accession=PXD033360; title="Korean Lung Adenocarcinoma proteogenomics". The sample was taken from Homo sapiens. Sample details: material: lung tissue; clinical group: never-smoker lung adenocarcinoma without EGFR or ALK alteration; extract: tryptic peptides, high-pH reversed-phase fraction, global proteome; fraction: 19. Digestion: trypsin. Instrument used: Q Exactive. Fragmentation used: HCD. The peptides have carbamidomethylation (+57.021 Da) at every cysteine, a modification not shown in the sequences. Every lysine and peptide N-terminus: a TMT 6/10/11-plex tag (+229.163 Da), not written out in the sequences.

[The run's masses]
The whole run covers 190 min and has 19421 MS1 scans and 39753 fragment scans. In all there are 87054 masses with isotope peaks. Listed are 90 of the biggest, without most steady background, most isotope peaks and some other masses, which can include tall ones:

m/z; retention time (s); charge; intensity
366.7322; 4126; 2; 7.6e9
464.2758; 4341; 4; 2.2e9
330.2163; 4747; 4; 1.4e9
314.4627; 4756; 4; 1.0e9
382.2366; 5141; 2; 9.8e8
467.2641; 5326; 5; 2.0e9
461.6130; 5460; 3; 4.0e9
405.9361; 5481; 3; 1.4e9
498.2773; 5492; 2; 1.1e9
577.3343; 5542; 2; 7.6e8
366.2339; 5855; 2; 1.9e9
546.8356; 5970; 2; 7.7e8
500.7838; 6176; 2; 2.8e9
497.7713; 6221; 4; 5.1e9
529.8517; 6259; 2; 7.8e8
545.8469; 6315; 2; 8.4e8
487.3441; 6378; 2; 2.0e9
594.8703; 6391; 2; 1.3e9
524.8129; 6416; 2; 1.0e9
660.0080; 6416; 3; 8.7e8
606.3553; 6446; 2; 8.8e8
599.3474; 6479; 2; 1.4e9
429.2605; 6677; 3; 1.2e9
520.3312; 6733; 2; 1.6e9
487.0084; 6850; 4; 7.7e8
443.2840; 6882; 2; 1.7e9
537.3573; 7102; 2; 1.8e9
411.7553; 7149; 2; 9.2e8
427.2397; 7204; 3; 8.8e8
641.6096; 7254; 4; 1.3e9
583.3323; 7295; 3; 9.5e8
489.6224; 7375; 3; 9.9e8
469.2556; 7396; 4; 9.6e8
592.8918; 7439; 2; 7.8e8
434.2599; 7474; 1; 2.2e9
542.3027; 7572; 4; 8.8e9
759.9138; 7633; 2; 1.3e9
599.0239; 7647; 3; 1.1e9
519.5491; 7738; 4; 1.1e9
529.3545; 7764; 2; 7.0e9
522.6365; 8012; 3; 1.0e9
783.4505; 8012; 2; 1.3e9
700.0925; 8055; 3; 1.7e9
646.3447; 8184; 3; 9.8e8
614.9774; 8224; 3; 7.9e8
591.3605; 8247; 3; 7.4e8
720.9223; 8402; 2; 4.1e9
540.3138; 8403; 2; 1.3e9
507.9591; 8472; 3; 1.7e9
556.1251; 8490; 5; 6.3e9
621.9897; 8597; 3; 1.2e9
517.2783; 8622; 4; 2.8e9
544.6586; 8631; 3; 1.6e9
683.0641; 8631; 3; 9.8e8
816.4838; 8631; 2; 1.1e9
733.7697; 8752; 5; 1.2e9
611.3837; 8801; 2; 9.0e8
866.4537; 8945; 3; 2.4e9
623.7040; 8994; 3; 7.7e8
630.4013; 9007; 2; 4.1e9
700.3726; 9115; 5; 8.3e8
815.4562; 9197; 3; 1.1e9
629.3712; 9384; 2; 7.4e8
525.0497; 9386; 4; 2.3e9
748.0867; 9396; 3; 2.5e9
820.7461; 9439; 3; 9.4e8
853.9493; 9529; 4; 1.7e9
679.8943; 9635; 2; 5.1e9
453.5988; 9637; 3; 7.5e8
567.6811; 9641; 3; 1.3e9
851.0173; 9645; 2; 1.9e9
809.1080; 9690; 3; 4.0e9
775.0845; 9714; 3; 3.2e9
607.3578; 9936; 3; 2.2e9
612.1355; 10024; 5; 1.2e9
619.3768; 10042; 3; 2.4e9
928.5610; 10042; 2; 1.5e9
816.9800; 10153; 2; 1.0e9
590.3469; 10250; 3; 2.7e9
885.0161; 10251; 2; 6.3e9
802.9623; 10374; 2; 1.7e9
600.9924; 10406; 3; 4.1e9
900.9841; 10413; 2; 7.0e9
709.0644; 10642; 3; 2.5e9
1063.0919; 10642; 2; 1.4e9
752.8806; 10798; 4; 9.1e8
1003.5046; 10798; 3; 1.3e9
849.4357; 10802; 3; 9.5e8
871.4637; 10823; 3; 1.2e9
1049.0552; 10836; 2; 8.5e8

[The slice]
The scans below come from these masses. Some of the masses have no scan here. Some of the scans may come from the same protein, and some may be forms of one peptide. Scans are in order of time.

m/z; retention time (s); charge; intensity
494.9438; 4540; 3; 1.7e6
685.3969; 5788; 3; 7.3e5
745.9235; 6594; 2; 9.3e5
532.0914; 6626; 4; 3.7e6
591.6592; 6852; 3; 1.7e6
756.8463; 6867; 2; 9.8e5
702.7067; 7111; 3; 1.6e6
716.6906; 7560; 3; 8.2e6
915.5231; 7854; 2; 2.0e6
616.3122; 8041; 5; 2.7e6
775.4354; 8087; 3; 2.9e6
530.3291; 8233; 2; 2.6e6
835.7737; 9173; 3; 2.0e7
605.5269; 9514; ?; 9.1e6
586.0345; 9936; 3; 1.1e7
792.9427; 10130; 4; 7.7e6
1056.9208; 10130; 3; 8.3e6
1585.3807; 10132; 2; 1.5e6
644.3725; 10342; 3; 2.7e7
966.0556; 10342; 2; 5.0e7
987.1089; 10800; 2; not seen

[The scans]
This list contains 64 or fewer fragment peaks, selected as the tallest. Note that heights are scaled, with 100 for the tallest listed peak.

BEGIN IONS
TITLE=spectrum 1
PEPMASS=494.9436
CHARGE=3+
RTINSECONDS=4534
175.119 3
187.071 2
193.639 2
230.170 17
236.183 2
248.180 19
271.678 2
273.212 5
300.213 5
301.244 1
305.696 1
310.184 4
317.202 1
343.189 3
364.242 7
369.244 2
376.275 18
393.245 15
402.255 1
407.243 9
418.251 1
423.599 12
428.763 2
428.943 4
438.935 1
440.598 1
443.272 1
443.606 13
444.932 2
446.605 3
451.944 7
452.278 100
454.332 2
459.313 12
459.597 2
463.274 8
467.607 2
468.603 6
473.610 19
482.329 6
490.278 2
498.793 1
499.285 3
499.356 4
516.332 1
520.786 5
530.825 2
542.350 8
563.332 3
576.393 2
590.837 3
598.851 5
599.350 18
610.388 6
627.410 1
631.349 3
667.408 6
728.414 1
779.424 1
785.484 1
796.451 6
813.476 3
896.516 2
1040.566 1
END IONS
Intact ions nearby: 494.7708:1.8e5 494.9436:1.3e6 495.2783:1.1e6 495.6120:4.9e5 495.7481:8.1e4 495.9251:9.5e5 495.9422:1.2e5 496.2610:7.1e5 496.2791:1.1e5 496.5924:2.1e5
First choice: RLQGEM[+15.9949]M[+15.9949]K
Match confidence: strong
Runners-up: none
From: Vesicle-associated membrane protein-associated protein A (VAPA, Q9P0L0)
Labelled peaks: prec-CH4SO+++ = 473.610, y1+ = 376.275, whole tag = 230.170, y2-CH4SO+ = 459.313, b5++ = 407.243, b4-NH3+ = 667.408, b2-NH3+ = 482.329, b5-NH3+ = 796.451, b3-NH3+ = 610.388, b2+ = 499.356, b5+ = 813.476, b6-CH4SO+ = 896.516, b1++ = 193.639, a5+ = 785.484, b3-NH3++ = 305.696, b3+ = 627.410

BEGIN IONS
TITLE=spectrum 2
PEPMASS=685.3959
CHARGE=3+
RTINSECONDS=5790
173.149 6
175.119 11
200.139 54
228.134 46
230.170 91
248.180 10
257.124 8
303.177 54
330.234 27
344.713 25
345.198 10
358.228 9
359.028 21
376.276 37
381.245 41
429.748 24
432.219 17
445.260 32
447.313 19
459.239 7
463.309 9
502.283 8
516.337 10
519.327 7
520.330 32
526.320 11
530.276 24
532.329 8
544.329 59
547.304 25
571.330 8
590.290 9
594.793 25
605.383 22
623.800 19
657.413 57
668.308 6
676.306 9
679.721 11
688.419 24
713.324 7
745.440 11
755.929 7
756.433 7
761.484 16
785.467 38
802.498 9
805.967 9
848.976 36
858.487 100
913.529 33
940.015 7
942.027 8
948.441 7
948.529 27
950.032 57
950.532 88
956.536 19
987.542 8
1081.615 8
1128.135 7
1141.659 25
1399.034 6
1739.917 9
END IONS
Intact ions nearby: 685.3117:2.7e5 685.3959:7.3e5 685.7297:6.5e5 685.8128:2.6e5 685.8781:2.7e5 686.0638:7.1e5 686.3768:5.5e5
First choice: QSVIQQPAPDRGTAK
Match confidence: very strong
Runners-up: none
From: Zinc finger and SCAN domain-containing protein 18 (ZSCAN18, Q8TBC5)
Labelled peaks: whole tag = 230.170, b3+ = 544.329, b4+ = 657.413, y5++ = 381.245, b5+ = 785.467, y1+ = 376.276, y14++ = 848.976, b6+ = 913.529, b2+ = 445.260, a1+ = 330.234, y9+ = 1141.659, y4+ = 605.383, y7-NH3+ = 956.536, y2+ = 447.313, y5+ = 761.484, prec-NH3+++ = 679.721, b3-H2O+ = 526.320, a3+ = 516.337, b1+ = 358.228, y9++ = 571.330, b8+ = 1081.615, internal QQ = 257.124, y12++ iso1 = 756.433, y12++ = 755.929

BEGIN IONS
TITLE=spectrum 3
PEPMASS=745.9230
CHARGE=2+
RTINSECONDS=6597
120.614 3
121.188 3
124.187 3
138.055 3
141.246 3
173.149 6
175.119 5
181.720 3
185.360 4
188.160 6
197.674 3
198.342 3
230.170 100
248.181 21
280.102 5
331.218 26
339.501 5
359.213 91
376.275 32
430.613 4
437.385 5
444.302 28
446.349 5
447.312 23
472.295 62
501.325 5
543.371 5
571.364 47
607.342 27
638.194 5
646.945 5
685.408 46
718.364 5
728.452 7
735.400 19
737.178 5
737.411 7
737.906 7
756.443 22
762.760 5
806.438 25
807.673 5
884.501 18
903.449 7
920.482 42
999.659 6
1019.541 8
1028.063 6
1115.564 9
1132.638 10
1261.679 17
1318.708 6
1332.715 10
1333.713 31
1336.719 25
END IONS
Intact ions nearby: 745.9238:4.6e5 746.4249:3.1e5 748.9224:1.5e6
First choice: ELVNAQCAK
Match confidence: very strong
Runners-up: none
From: Mediator of RNA polymerase II transcription subunit 31 (MED31, Q9Y3C7)
Labelled peaks: whole tag = 230.170, b1+ = 359.213, b2+ = 472.295, b3+ = 571.364, b4+ = 685.408, y6+ = 920.482, y1+ = 376.275, a2+ = 444.302, y3+ = 607.342, a1+ = 331.218, y5+ = 806.438, y2+ = 447.312, b5+ = 756.443, y4+ = 735.400, b6+ = 884.501, y8+ = 1132.638, b8+ = 1115.564, y7+ = 1019.541, y6-NH3+ = 903.449, prec-NH3++ iso1 = 737.906, prec-NH3++ = 737.411, a5+ = 728.452, a3+ = 543.371

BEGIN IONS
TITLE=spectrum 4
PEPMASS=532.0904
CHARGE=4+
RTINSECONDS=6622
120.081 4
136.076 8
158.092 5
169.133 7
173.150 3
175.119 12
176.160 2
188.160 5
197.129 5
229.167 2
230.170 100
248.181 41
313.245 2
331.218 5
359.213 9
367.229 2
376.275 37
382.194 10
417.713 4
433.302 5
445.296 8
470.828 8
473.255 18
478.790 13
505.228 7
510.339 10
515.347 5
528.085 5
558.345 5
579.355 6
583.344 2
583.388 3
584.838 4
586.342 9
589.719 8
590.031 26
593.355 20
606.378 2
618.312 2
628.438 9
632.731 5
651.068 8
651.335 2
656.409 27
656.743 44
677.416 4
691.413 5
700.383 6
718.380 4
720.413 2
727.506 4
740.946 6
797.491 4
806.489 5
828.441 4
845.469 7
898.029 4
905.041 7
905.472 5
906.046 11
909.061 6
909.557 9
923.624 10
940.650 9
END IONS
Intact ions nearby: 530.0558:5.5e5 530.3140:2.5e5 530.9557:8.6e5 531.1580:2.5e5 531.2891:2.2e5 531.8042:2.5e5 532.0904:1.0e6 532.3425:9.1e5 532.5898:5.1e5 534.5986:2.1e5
First choice: ENINQKPVVLRK
Match confidence: very strong
Runners-up: none
From: DnaJ homolog subfamily C member 13 (DNAJC13, O75165)
Labelled peaks: whole tag = 230.170, y1+ = 376.275, b6++ = 593.355, b2+ = 473.255, y6-NH3+ = 923.624, y3-NH3+ = 628.438, y6+ = 940.650, b1+ = 359.213, b3+ = 586.342, y6++ = 470.828, y11+++ = 589.719, b4+ = 700.383, b9++ = 740.946, a1+ = 331.218, a3+ = 558.345, y2-NH3+ = 515.347, b8++ = 691.413, b6-NH3++ = 584.838, b5+ = 828.441, y4-NH3+ = 727.506, b10++ = 797.491

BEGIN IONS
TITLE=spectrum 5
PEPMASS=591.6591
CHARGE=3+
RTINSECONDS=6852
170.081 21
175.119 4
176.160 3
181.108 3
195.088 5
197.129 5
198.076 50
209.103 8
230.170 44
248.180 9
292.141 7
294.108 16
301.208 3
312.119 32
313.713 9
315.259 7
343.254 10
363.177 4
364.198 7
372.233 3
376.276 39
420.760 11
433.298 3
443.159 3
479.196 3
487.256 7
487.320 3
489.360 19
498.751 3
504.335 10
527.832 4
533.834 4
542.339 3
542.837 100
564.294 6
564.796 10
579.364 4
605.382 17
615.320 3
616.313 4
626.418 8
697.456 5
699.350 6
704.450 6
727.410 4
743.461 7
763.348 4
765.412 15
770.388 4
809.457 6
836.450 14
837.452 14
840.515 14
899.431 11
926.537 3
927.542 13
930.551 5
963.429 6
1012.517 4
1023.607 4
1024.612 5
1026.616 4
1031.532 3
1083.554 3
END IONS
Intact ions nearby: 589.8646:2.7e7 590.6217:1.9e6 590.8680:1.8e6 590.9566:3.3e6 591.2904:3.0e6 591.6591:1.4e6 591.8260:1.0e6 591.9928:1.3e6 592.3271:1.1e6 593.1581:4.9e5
First choice: EQM[+15.9949]EAEIAHLK
Match confidence: strong
Runners-up: none
From: Kinectin (KTN1, Q86UP2)
Labelled peaks: whole tag = 230.170, y1+ = 376.276, y2+ = 489.360, b6-CH4SO+ = 899.431, y3++ = 313.713, y3+ = 626.418, b10++ = 699.350, b6+ = 963.429, y4+ = 697.456, b4+ = 763.348, b5-CH4SO+ = 770.388, b7-CH4SO+ = 1012.517, b8-CH4SO+ = 1083.554

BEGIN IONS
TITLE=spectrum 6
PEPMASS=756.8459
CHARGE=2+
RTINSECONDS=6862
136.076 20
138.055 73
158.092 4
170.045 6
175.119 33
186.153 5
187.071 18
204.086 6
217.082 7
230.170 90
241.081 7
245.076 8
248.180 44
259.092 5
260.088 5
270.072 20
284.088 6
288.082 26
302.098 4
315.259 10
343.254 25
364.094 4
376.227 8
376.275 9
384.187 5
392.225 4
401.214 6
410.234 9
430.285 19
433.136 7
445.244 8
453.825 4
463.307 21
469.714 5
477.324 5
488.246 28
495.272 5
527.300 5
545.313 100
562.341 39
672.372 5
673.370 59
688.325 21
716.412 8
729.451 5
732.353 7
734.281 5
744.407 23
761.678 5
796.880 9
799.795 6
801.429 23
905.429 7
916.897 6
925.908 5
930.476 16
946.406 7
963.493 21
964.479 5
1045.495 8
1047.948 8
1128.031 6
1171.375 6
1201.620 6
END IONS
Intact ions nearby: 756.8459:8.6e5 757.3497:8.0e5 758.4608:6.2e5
First choice: no peptide assigned

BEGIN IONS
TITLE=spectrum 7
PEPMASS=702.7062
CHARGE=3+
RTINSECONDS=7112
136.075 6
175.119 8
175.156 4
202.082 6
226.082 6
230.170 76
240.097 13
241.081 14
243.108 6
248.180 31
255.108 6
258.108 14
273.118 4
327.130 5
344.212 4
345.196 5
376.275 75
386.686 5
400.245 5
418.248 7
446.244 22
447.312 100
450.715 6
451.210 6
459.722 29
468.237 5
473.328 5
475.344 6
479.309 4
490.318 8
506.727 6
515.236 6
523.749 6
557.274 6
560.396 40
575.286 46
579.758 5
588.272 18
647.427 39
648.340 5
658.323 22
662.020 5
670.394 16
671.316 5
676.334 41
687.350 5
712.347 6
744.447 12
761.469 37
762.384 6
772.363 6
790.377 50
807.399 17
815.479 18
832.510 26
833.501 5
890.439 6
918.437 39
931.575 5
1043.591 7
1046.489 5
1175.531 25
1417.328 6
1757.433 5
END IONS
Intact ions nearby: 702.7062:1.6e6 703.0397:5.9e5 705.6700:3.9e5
First choice: SEETNQQEVANSLAK
Match confidence: very strong
Runners-up: none
From: DnaJ homolog subfamily C member 13 (DNAJC13, O75165)
Labelled peaks: y2+ = 447.312, whole tag = 230.170, y1+ = 376.275, b5+ = 790.377, b3+ = 575.286, b4+ = 676.334, y3+ = 560.396, b6+ = 918.437, y4+ = 647.427, y5+ = 761.469, y6+ = 832.510, b8+ = 1175.531, b4-H2O+ = 658.323, b2+ = 446.244, y6-NH3+ = 815.479, internal QE = 258.108, internal QE-H2O = 240.097, y5-NH3+ = 744.447, a2+ = 418.248, y8-NH3+ = 1043.591, internal NS = 202.082, internal ANS-H2O = 255.108, a6+ = 890.439, b5-H2O+ = 772.363, a5+ = 762.384, internal NQ = 243.108, b3-H2O+ = 557.274, b7+ = 1046.489, y7+ = 931.575, a4+ = 648.340, internal ANS = 273.118

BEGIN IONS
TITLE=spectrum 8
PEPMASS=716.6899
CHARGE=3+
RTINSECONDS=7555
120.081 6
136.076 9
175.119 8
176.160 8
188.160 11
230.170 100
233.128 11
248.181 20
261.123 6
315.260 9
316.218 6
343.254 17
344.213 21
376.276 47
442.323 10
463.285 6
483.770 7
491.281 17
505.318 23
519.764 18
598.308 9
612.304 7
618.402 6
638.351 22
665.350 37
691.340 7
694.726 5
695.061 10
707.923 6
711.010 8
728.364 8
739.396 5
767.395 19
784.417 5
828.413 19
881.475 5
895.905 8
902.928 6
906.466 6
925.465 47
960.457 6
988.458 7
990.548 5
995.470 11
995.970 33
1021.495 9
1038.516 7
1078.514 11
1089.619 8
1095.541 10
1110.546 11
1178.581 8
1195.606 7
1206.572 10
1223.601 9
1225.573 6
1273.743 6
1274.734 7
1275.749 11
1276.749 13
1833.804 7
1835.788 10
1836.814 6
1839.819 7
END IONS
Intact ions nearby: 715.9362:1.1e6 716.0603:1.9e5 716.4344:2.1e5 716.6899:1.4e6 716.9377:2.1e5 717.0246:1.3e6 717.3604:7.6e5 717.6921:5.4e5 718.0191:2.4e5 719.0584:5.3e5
First choice: NFFERDGQPYCEK
Match confidence: very strong
Runners-up: none
From: Paxillin (PXN, P49023)
Labelled peaks: whole tag = 230.170, y5+ = 925.465, y1+ = 376.276, y3+ = 665.350, y2+ = 505.318, b3+ = 638.351, b1+ = 344.213, b4+ = 767.395, y4+ = 828.413, b6++ = 519.764, b2+ = 491.281, b7-NH3+ = 1078.514, y7+ = 1110.546, internal PY-CO = 233.128, b8-NH3+ = 1206.572, b7+ = 1095.541, b6-NH3+ = 1021.495, imm Y = 136.076, b8+ = 1223.601, prec-NH3+++ = 711.010, a8+ = 1195.606, b6+ = 1038.516, y9++ = 691.340, b8++ = 612.304, a2+ = 463.285, y12++ = 902.928, b5-NH3+ = 906.466, a1+ = 316.218, y8+ = 1225.573, imm F = 120.081, internal PY = 261.123, a4+ = 739.396

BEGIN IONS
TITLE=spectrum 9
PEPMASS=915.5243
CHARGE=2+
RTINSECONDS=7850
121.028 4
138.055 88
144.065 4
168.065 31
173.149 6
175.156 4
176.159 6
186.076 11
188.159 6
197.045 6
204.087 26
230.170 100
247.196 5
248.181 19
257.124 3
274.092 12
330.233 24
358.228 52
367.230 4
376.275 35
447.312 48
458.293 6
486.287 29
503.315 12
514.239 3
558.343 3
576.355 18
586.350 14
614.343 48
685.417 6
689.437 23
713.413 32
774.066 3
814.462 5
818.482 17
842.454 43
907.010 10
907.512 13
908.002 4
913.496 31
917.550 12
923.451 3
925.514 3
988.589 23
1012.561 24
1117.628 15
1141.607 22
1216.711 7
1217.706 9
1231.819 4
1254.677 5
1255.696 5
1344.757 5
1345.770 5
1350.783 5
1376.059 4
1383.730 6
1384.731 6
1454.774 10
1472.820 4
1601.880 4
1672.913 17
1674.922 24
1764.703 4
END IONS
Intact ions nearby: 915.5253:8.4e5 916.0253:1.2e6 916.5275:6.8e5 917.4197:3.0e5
First choice: QQQVEAVELEAK
Match confidence: very strong
Runners-up: none
From: Kinectin (KTN1, Q86UP2)
Labelled peaks: whole tag = 230.170, b1+ = 358.228, y2+ = 447.312, b3+ = 614.343, b5+ = 842.454, y1+ = 376.275, b4+ = 713.413, b6+ = 913.496, b2+ = 486.287, b7+ = 1012.561, a1+ = 330.233, y4+ = 689.437, y7+ = 988.589, b8+ = 1141.607, y3+ = 576.355, y5+ = 818.482, y8+ = 1117.628, a3+ = 586.350, prec-NH3++ iso1 = 907.512, y6+ = 917.550, b11+ = 1454.774, prec-NH3++ = 907.010, a2+ = 458.293, b10+ iso1 = 1384.731, b10+ = 1383.730, a4+ = 685.417, y10+ iso1 = 1345.770, a5+ = 814.462, y10+ = 1344.757, b9+ = 1254.677, y11+ = 1472.820, y3-H2O+ = 558.343, internal QQ = 257.124

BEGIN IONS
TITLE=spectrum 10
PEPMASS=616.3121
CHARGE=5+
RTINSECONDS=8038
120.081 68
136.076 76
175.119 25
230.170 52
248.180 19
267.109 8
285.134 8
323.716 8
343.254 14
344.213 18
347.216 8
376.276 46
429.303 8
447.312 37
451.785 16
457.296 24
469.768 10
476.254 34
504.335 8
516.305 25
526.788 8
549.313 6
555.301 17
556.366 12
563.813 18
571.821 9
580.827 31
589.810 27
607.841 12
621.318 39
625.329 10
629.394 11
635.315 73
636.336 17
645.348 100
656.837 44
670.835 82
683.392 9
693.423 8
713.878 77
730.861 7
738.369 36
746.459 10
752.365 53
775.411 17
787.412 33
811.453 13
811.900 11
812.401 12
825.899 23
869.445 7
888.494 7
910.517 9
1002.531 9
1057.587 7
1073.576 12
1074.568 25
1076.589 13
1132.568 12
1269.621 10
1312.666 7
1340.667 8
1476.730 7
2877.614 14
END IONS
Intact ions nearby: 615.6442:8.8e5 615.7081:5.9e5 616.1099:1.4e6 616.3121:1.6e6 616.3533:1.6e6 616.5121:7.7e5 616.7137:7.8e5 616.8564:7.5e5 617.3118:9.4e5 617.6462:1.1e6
First choice: IFRYENGCAYFHEEEREGLAK selected as M+1
Match confidence: very strong
Runners-up: none
From: Pyridoxal-dependent decarboxylase domain-containing protein 1 (PDXDC1, Q6P996) (or a close relative)
Labelled peaks: y9++ = 645.348, b9++ = 670.835, y10++ = 713.878, imm Y = 136.076, b8++ = 635.315, imm F = 120.081, b10++ = 752.365, whole tag = 230.170, y1+ = 376.276, y2+ = 447.312, y10+++ = 476.254, y11++ = 787.412, y8++ = 580.827, y7++ = 516.305, b11++ = 825.899, b7++ = 555.301, y9-H2O++ = 636.336, y6++ = 451.785, b1+ = 343.254, b3-NH3+ = 629.394, b5++ = 469.768, b8+ = 1269.621, y5+ = 746.459, y8-H2O++ = 571.821, internal FH = 285.134, internal HE = 267.109, y2-H2O+ = 429.303, b3++ = 323.716, b9+ = 1340.667, b6++ = 526.788, a9+ = 1312.666

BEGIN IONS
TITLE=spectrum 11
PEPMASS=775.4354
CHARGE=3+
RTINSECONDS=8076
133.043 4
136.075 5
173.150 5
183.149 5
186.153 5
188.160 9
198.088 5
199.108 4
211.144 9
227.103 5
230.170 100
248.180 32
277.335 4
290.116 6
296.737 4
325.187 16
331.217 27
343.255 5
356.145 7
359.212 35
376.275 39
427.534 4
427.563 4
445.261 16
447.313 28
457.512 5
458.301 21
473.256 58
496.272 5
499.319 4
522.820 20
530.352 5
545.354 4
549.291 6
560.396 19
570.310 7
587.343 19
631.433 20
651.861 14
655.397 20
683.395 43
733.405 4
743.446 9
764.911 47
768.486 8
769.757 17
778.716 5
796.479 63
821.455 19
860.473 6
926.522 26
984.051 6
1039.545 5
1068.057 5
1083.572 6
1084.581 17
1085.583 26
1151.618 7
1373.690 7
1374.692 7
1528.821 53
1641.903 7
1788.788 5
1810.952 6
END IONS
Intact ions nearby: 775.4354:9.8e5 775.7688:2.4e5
First choice: ENPLLPEEEEQRAIAK
Match confidence: very strong
Runners-up: none
From: Eukaryotic translation initiation factor 4 gamma 2 (EIF4G2, P78344)
Labelled peaks: whole tag = 230.170, b5+ = 796.479, b2+ = 473.256, y11+ = 1528.821, y11++ = 764.911, b4+ = 683.395, y1+ = 376.275, b1+ = 359.212, y2+ = 447.313, a1+ = 331.217, y14++ = 926.522, y6++ = 458.301, y4+ = 631.433, y7++ = 522.820, a4+ = 655.397, y3+ = 560.396, y8++ = 587.343, y12++ = 821.455, prec-NH3+++ = 769.757, a2+ = 445.261, internal NPL = 325.187, y9++ = 651.861, internal PL = 211.144, a5+ = 768.486, b8+ = 1151.618, y12+ = 1641.903, internal PEE = 356.145, b3+ = 570.310, internal PL-CO = 183.149, internal PE = 227.103, internal PE-CO = 199.108

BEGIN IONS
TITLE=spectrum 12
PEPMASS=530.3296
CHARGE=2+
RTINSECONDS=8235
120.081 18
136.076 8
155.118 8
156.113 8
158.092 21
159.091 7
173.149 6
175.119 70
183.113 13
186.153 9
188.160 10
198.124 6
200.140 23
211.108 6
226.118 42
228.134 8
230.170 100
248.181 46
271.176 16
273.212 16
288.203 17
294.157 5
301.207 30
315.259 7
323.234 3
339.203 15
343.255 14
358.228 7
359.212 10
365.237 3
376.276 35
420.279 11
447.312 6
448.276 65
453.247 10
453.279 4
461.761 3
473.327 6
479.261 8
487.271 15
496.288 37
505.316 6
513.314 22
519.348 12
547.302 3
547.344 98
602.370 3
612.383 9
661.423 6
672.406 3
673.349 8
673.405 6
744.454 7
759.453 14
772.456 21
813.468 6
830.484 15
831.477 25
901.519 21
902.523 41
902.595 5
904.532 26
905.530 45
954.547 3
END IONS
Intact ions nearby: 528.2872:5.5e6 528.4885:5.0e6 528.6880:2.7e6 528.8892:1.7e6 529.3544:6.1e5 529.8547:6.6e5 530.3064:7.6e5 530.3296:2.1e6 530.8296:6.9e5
First choice: AFVPQLR
Match confidence: strong
Runners-up: none
From: SWI/SNF-related matrix-associated actin-dependent regulator of chromatin subfamily A member 4 (SMARCA4, P51532)
Labelled peaks: whole tag = 230.170, b3+ = 547.344, y1+ = 175.119, b2+ = 448.276, internal PQ = 226.118, y4-NH3+ = 496.288, b1+ = 301.207, y4+ = 513.314, b5+ = 772.456, y1-NH3+ = 158.092, imm F = 120.081, y2+ = 288.203, a1+ = 273.212, y2-NH3+ = 271.176, internal PQL = 339.203, y6+ = 759.453, a3+ = 519.348, a2+ = 420.279, y5+ = 612.383, internal PQ-CO = 198.124

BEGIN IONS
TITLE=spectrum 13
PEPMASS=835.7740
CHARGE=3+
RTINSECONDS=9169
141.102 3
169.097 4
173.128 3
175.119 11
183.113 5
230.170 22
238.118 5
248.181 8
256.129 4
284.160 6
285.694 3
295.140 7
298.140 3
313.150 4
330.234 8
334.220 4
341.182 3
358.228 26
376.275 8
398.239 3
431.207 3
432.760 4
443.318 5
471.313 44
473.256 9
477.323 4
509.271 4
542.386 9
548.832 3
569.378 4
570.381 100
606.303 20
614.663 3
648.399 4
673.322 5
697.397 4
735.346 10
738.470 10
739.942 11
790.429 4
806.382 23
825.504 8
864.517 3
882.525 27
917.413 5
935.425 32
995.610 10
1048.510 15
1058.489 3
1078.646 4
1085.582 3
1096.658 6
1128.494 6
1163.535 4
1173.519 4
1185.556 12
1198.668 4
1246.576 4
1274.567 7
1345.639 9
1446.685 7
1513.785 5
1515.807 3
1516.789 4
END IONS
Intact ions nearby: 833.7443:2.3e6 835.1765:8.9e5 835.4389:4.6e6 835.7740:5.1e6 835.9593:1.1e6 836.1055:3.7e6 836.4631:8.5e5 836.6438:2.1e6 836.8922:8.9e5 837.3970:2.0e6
First choice: QLVPASGLTVM[+15.9949]DLEAEGTCLR
Match confidence: strong
Runners-up: none
From: Pyridoxal-dependent decarboxylase domain-containing protein 1 (PDXDC1, Q6P996) (or a close relative)
Labelled peaks: b3+ = 570.381, b2+ = 471.313, y8+ = 935.425, b7+ = 882.525, b1+ = 358.228, y7+ = 806.382, whole tag = 230.170, y5+ = 606.303, y9+ = 1048.510, y1+ = 175.119, b5+ = 738.470, y6+ = 735.346, b8+ = 995.610, a3+ = 542.386, y12-CH4SO+ = 1345.639, a1+ = 330.234, b6+ = 825.504, y13-CH4SO+ = 1446.685, y5-NH3++ = 295.140, b9+ = 1096.658, y8-H2O+ = 917.413, a2+ = 443.318, internal PAS-H2O = 238.118, b9-H2O+ = 1078.646, y11-CH4SO+ = 1246.576, y10+ = 1163.535, internal PA = 169.097, internal PAS = 256.129, internal PASG = 313.150, b7-H2O+ = 864.517, y3-NH3+ = 431.207, internal PA-CO = 141.102

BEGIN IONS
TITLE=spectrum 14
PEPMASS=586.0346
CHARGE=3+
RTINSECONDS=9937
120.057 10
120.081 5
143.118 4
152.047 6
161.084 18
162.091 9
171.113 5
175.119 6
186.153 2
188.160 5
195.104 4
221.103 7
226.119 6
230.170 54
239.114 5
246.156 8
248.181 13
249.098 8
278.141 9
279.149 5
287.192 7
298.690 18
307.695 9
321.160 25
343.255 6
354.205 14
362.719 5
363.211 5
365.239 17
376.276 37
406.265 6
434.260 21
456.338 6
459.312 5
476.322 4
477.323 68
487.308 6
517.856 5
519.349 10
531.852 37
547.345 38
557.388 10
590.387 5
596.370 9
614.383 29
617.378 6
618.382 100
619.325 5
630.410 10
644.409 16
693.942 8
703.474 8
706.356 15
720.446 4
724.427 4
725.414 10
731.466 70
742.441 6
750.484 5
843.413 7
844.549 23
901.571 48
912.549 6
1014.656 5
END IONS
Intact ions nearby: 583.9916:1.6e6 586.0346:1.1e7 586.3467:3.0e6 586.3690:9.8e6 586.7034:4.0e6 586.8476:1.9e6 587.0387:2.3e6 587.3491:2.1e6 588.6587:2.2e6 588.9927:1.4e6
First choice: GFLALLGLQHTK
Match confidence: very strong
Runners-up: none
From: Ras-responsive element-binding protein 1 (RREB1, Q92766)
Labelled peaks: b4+ = 618.382, b5+ = 731.466, y2+ = 477.323, whole tag = 230.170, b7+ = 901.571, b3+ = 547.345, y1+ = 376.276, y3+ = 614.383, b6+ = 844.549, b2+ = 434.260, y3-H2O++ = 298.690, y4-NH3+ = 725.414, a3+ = 519.349, y3-H2O+ = 596.370, y3++ = 307.695, a5+ = 703.474, internal HT-H2O = 221.103, b1+ = 287.192, y6+ = 912.549, y4+ = 742.441, a2+ = 406.265, a4+ = 590.387, imm F = 120.081, internal LG = 171.113, b8+ = 1014.656, y2-H2O+ = 459.312, y4-H2O++ = 362.719, y4-NH3++ = 363.211, internal HT = 239.114, y4-H2O+ = 724.427, internal LG-CO = 143.118

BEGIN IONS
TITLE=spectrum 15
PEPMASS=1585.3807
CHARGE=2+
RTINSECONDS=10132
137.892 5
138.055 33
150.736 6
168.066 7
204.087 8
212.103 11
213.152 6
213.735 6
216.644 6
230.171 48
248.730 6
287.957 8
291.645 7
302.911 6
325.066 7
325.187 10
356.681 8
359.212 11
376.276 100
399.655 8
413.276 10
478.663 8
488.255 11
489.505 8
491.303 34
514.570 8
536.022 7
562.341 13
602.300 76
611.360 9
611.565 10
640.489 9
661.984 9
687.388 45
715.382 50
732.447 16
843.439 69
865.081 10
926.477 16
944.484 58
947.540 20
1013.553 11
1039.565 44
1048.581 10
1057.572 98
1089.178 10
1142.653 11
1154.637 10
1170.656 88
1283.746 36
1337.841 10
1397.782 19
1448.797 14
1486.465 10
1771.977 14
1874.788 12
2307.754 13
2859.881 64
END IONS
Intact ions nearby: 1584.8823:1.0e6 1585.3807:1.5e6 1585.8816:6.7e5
First choice: EENIQTLLINPNIATVQTSQGLADK selected as M+1
Match confidence: very strong
Runners-up: none
From: Multifunctional protein CAD (CAD, P27708)
Labelled peaks: y1+ = 376.276, b7+ = 1057.572, b8+ = 1170.656, b3+ = 602.300, b5+ = 843.439, b6+ = 944.484, b4+ = 715.382, whole tag = 230.171, a4+ = 687.388, b7-H2O+ = 1039.565, b9+ = 1283.746, y2+ = 491.303, y7+ = 947.540, b10+ = 1397.782, y5+ = 732.447, b6-H2O+ = 926.477, y15+ = 1771.977, y3+ = 562.341, b2+ = 488.255, internal NP = 212.103, b1+ = 359.212, y8+ = 1048.581, internal INP = 325.187

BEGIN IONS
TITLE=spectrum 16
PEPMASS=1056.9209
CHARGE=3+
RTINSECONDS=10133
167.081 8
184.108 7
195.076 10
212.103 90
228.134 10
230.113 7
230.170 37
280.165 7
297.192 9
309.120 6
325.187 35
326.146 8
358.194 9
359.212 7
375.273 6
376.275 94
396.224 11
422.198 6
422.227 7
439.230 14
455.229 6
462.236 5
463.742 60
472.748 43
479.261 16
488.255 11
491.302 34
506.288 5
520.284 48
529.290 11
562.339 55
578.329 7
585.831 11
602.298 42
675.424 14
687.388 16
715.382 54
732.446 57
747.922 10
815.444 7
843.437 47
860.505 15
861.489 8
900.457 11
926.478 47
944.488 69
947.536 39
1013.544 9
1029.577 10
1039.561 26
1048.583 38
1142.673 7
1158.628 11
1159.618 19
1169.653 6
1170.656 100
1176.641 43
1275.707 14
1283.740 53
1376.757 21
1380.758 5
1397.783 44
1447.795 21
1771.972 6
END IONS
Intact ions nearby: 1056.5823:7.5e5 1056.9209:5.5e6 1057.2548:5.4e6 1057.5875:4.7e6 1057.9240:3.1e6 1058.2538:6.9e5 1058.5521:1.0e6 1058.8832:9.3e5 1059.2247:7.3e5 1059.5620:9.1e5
First choice: EENIQTLLINPNIATVQTSQGLADK
Match confidence: very strong
Runners-up: none
From: Multifunctional protein CAD (CAD, P27708)
Labelled peaks: b8+ = 1170.656, y1+ = 376.275, internal NP = 212.103, b6+ = 944.488, y5+ = 732.446, y3+ = 562.339, b4+ = 715.382, b9+ = 1283.740, b6-H2O+ = 926.478, b5+ = 843.437, b10+ = 1397.783, y9+ = 1176.641, b3+ = 602.298, y7+ = 947.536, y8+ = 1048.583, whole tag = 230.170, internal INP = 325.187, y2+ = 491.302, b7-H2O+ = 1039.561, y11+ = 1376.757, y12+ = 1447.795, y9-NH3+ = 1159.618, a4+ = 687.388, y6+ = 860.505, y4+ = 675.424, internal INPN = 439.230, y10+ = 1275.707, internal PNIA = 396.224, b2+ = 488.255, y9-H2O+ = 1158.628, internal NI = 228.134, internal NPN = 326.146, internal NP-CO = 184.108, b1+ = 359.212, a5+ = 815.444, internal QT = 230.113, y15+ = 1771.972, b10-NH3+ = 1380.758

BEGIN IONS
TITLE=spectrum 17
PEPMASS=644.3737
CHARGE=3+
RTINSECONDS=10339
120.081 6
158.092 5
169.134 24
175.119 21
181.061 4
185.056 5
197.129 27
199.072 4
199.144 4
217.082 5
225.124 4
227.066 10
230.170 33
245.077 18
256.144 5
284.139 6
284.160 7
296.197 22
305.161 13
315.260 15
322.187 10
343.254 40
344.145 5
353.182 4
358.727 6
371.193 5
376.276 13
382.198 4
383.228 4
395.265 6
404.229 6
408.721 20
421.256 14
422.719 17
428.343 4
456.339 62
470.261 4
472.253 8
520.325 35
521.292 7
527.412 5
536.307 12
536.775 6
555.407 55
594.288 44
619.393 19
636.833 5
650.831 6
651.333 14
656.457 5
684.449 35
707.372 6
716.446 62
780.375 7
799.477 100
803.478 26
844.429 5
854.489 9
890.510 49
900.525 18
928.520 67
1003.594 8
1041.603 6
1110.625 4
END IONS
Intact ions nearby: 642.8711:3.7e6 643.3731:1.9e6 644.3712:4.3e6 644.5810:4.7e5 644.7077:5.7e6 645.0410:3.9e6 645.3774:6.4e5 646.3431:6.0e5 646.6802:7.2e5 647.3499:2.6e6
First choice: ILVEDELSSPVVVFR
Match confidence: very strong
Runners-up: none
From: Pyridoxal-dependent decarboxylase domain-containing protein 1 (PDXDC1, Q6P996) (or a close relative)
Labelled peaks: b5+ = 799.477, b6+ = 928.520, y6+ = 716.446, b2+ = 456.339, b3+ = 555.407, y8+ = 890.510, b1+ = 343.254, b4+ = 684.449, y4+ = 520.325, whole tag = 230.170, internal PV = 197.129, y7+ = 803.478, internal PV-CO = 169.134, internal PVV = 296.197, y1+ = 175.119, y5+ = 619.393, internal ED = 245.077, a6+ = 900.525, a1+ = 315.260, y3+ = 421.256, y2-NH3+ = 305.161, internal ED-H2O = 227.066, y2+ = 322.187, y9+ = 1003.594, internal SPV = 284.160, y6++ = 358.727, internal PVVV = 395.265, imm F = 120.081, b7+ = 1041.603, y3-NH3+ = 404.229, a3+ = 527.412, internal VED = 344.145, internal SSPV = 371.193, internal ED-CO = 217.082, y1-NH3+ = 158.092, a4+ = 656.457, b8-H2O+ = 1110.625, a2+ = 428.343, internal SPVV = 383.228, internal VV = 199.144

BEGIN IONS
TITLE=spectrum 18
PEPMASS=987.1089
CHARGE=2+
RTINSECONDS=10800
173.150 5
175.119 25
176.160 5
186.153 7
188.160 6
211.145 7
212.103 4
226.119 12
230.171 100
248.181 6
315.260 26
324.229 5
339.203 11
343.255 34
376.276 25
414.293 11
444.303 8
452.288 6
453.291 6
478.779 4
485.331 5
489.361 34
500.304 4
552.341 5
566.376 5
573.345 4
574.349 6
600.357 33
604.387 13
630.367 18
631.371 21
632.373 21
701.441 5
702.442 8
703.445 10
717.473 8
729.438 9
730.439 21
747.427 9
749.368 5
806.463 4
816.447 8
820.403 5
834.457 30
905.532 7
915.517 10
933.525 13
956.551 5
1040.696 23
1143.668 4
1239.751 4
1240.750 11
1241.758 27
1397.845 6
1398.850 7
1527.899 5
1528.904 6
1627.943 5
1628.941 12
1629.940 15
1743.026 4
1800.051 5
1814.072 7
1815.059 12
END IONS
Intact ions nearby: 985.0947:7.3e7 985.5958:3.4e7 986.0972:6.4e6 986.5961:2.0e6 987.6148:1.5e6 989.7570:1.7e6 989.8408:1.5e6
First choice: LAADFSVPLIIDIK
Match confidence: very strong
Runners-up: none
From: Multifunctional protein CAD (CAD, P27708)
Labelled peaks: whole tag = 230.171, b1+ = 343.255, y2+ = 489.361, b4+ = 600.357, b6+ = 834.457, a1+ = 315.260, y1+ = 376.276, y7+ = 1040.696, y3+ = 604.387, b7+ = 933.525, b2+ = 414.293, b7-H2O+ = 915.517, b5+ = 747.427, b6-H2O+ = 816.447, y4+ = 717.473, a7+ = 905.532, internal PLI = 324.229, internal PLIID = 552.341, b3+ = 485.331, b9+ = 1143.668, a6+ = 806.463

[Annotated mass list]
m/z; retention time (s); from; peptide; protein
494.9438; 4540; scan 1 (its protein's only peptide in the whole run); RLQGEM[+15.9949]M[+15.9949]K; VAPA (rests on one peptide)
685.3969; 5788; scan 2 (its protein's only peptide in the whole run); QSVIQQPAPDRGTAK; ZSCAN18 (rests on one peptide)
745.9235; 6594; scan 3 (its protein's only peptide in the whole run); ELVNAQCAK; MED31 (rests on one peptide)
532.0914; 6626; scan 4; ENINQKPVVLRK; DNAJC13
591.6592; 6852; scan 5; EQM[+15.9949]EAEIAHLK; KTN1
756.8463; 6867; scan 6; no label; -
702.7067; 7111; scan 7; SEETNQQEVANSLAK; DNAJC13
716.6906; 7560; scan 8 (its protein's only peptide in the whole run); NFFERDGQPYCEK; PXN (rests on one peptide)
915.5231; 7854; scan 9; QQQVEAVELEAK; KTN1
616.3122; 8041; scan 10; IFRYENGCAYFHEEEREGLAK selected as M+1; PDXDC1 (or a close relative)
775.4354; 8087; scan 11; ENPLLPEEEEQRAIAK; EIF4G2
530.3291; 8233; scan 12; AFVPQLR; SMARCA4
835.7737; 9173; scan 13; QLVPASGLTVM[+15.9949]DLEAEGTCLR; PDXDC1 (or a close relative)
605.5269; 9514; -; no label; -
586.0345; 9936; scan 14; GFLALLGLQHTK; RREB1
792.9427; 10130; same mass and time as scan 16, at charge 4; EENIQTLLINPNIATVQTSQGLADK; CAD
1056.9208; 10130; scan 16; EENIQTLLINPNIATVQTSQGLADK; CAD
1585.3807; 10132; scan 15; EENIQTLLINPNIATVQTSQGLADK selected as M+1; CAD
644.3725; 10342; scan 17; ILVEDELSSPVVVFR; PDXDC1 (or a close relative)
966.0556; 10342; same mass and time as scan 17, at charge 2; ILVEDELSSPVVVFR; PDXDC1 (or a close relative)
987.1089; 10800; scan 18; LAADFSVPLIIDIK; CAD

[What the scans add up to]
- Scans 4 and 7: 2 peptides of DnaJ homolog subfamily C member 13 (DNAJC13, O75165). These scans cover residues 736-747 and 1566-1580 of its 2243 residues.
- Scans 5 and 9: 2 peptides of Kinectin (KTN1, Q86UP2). These scans cover residues 413-423 and 1062-1073 of its 1357 residues.
- Scans 10, 13 and 17: 3 peptides of Pyridoxal-dependent decarboxylase domain-containing protein 1 (PDXDC1, Q6P996). These scans cover residues 128-148, 379-393 and 438-458 of its 788 residues. Each could also come from a close relative.
- Scans 15, 16 and 18: 2 peptides of Multifunctional protein CAD (CAD, P27708). These scans cover residues 425-449 and 1418-1431 of its 2225 residues.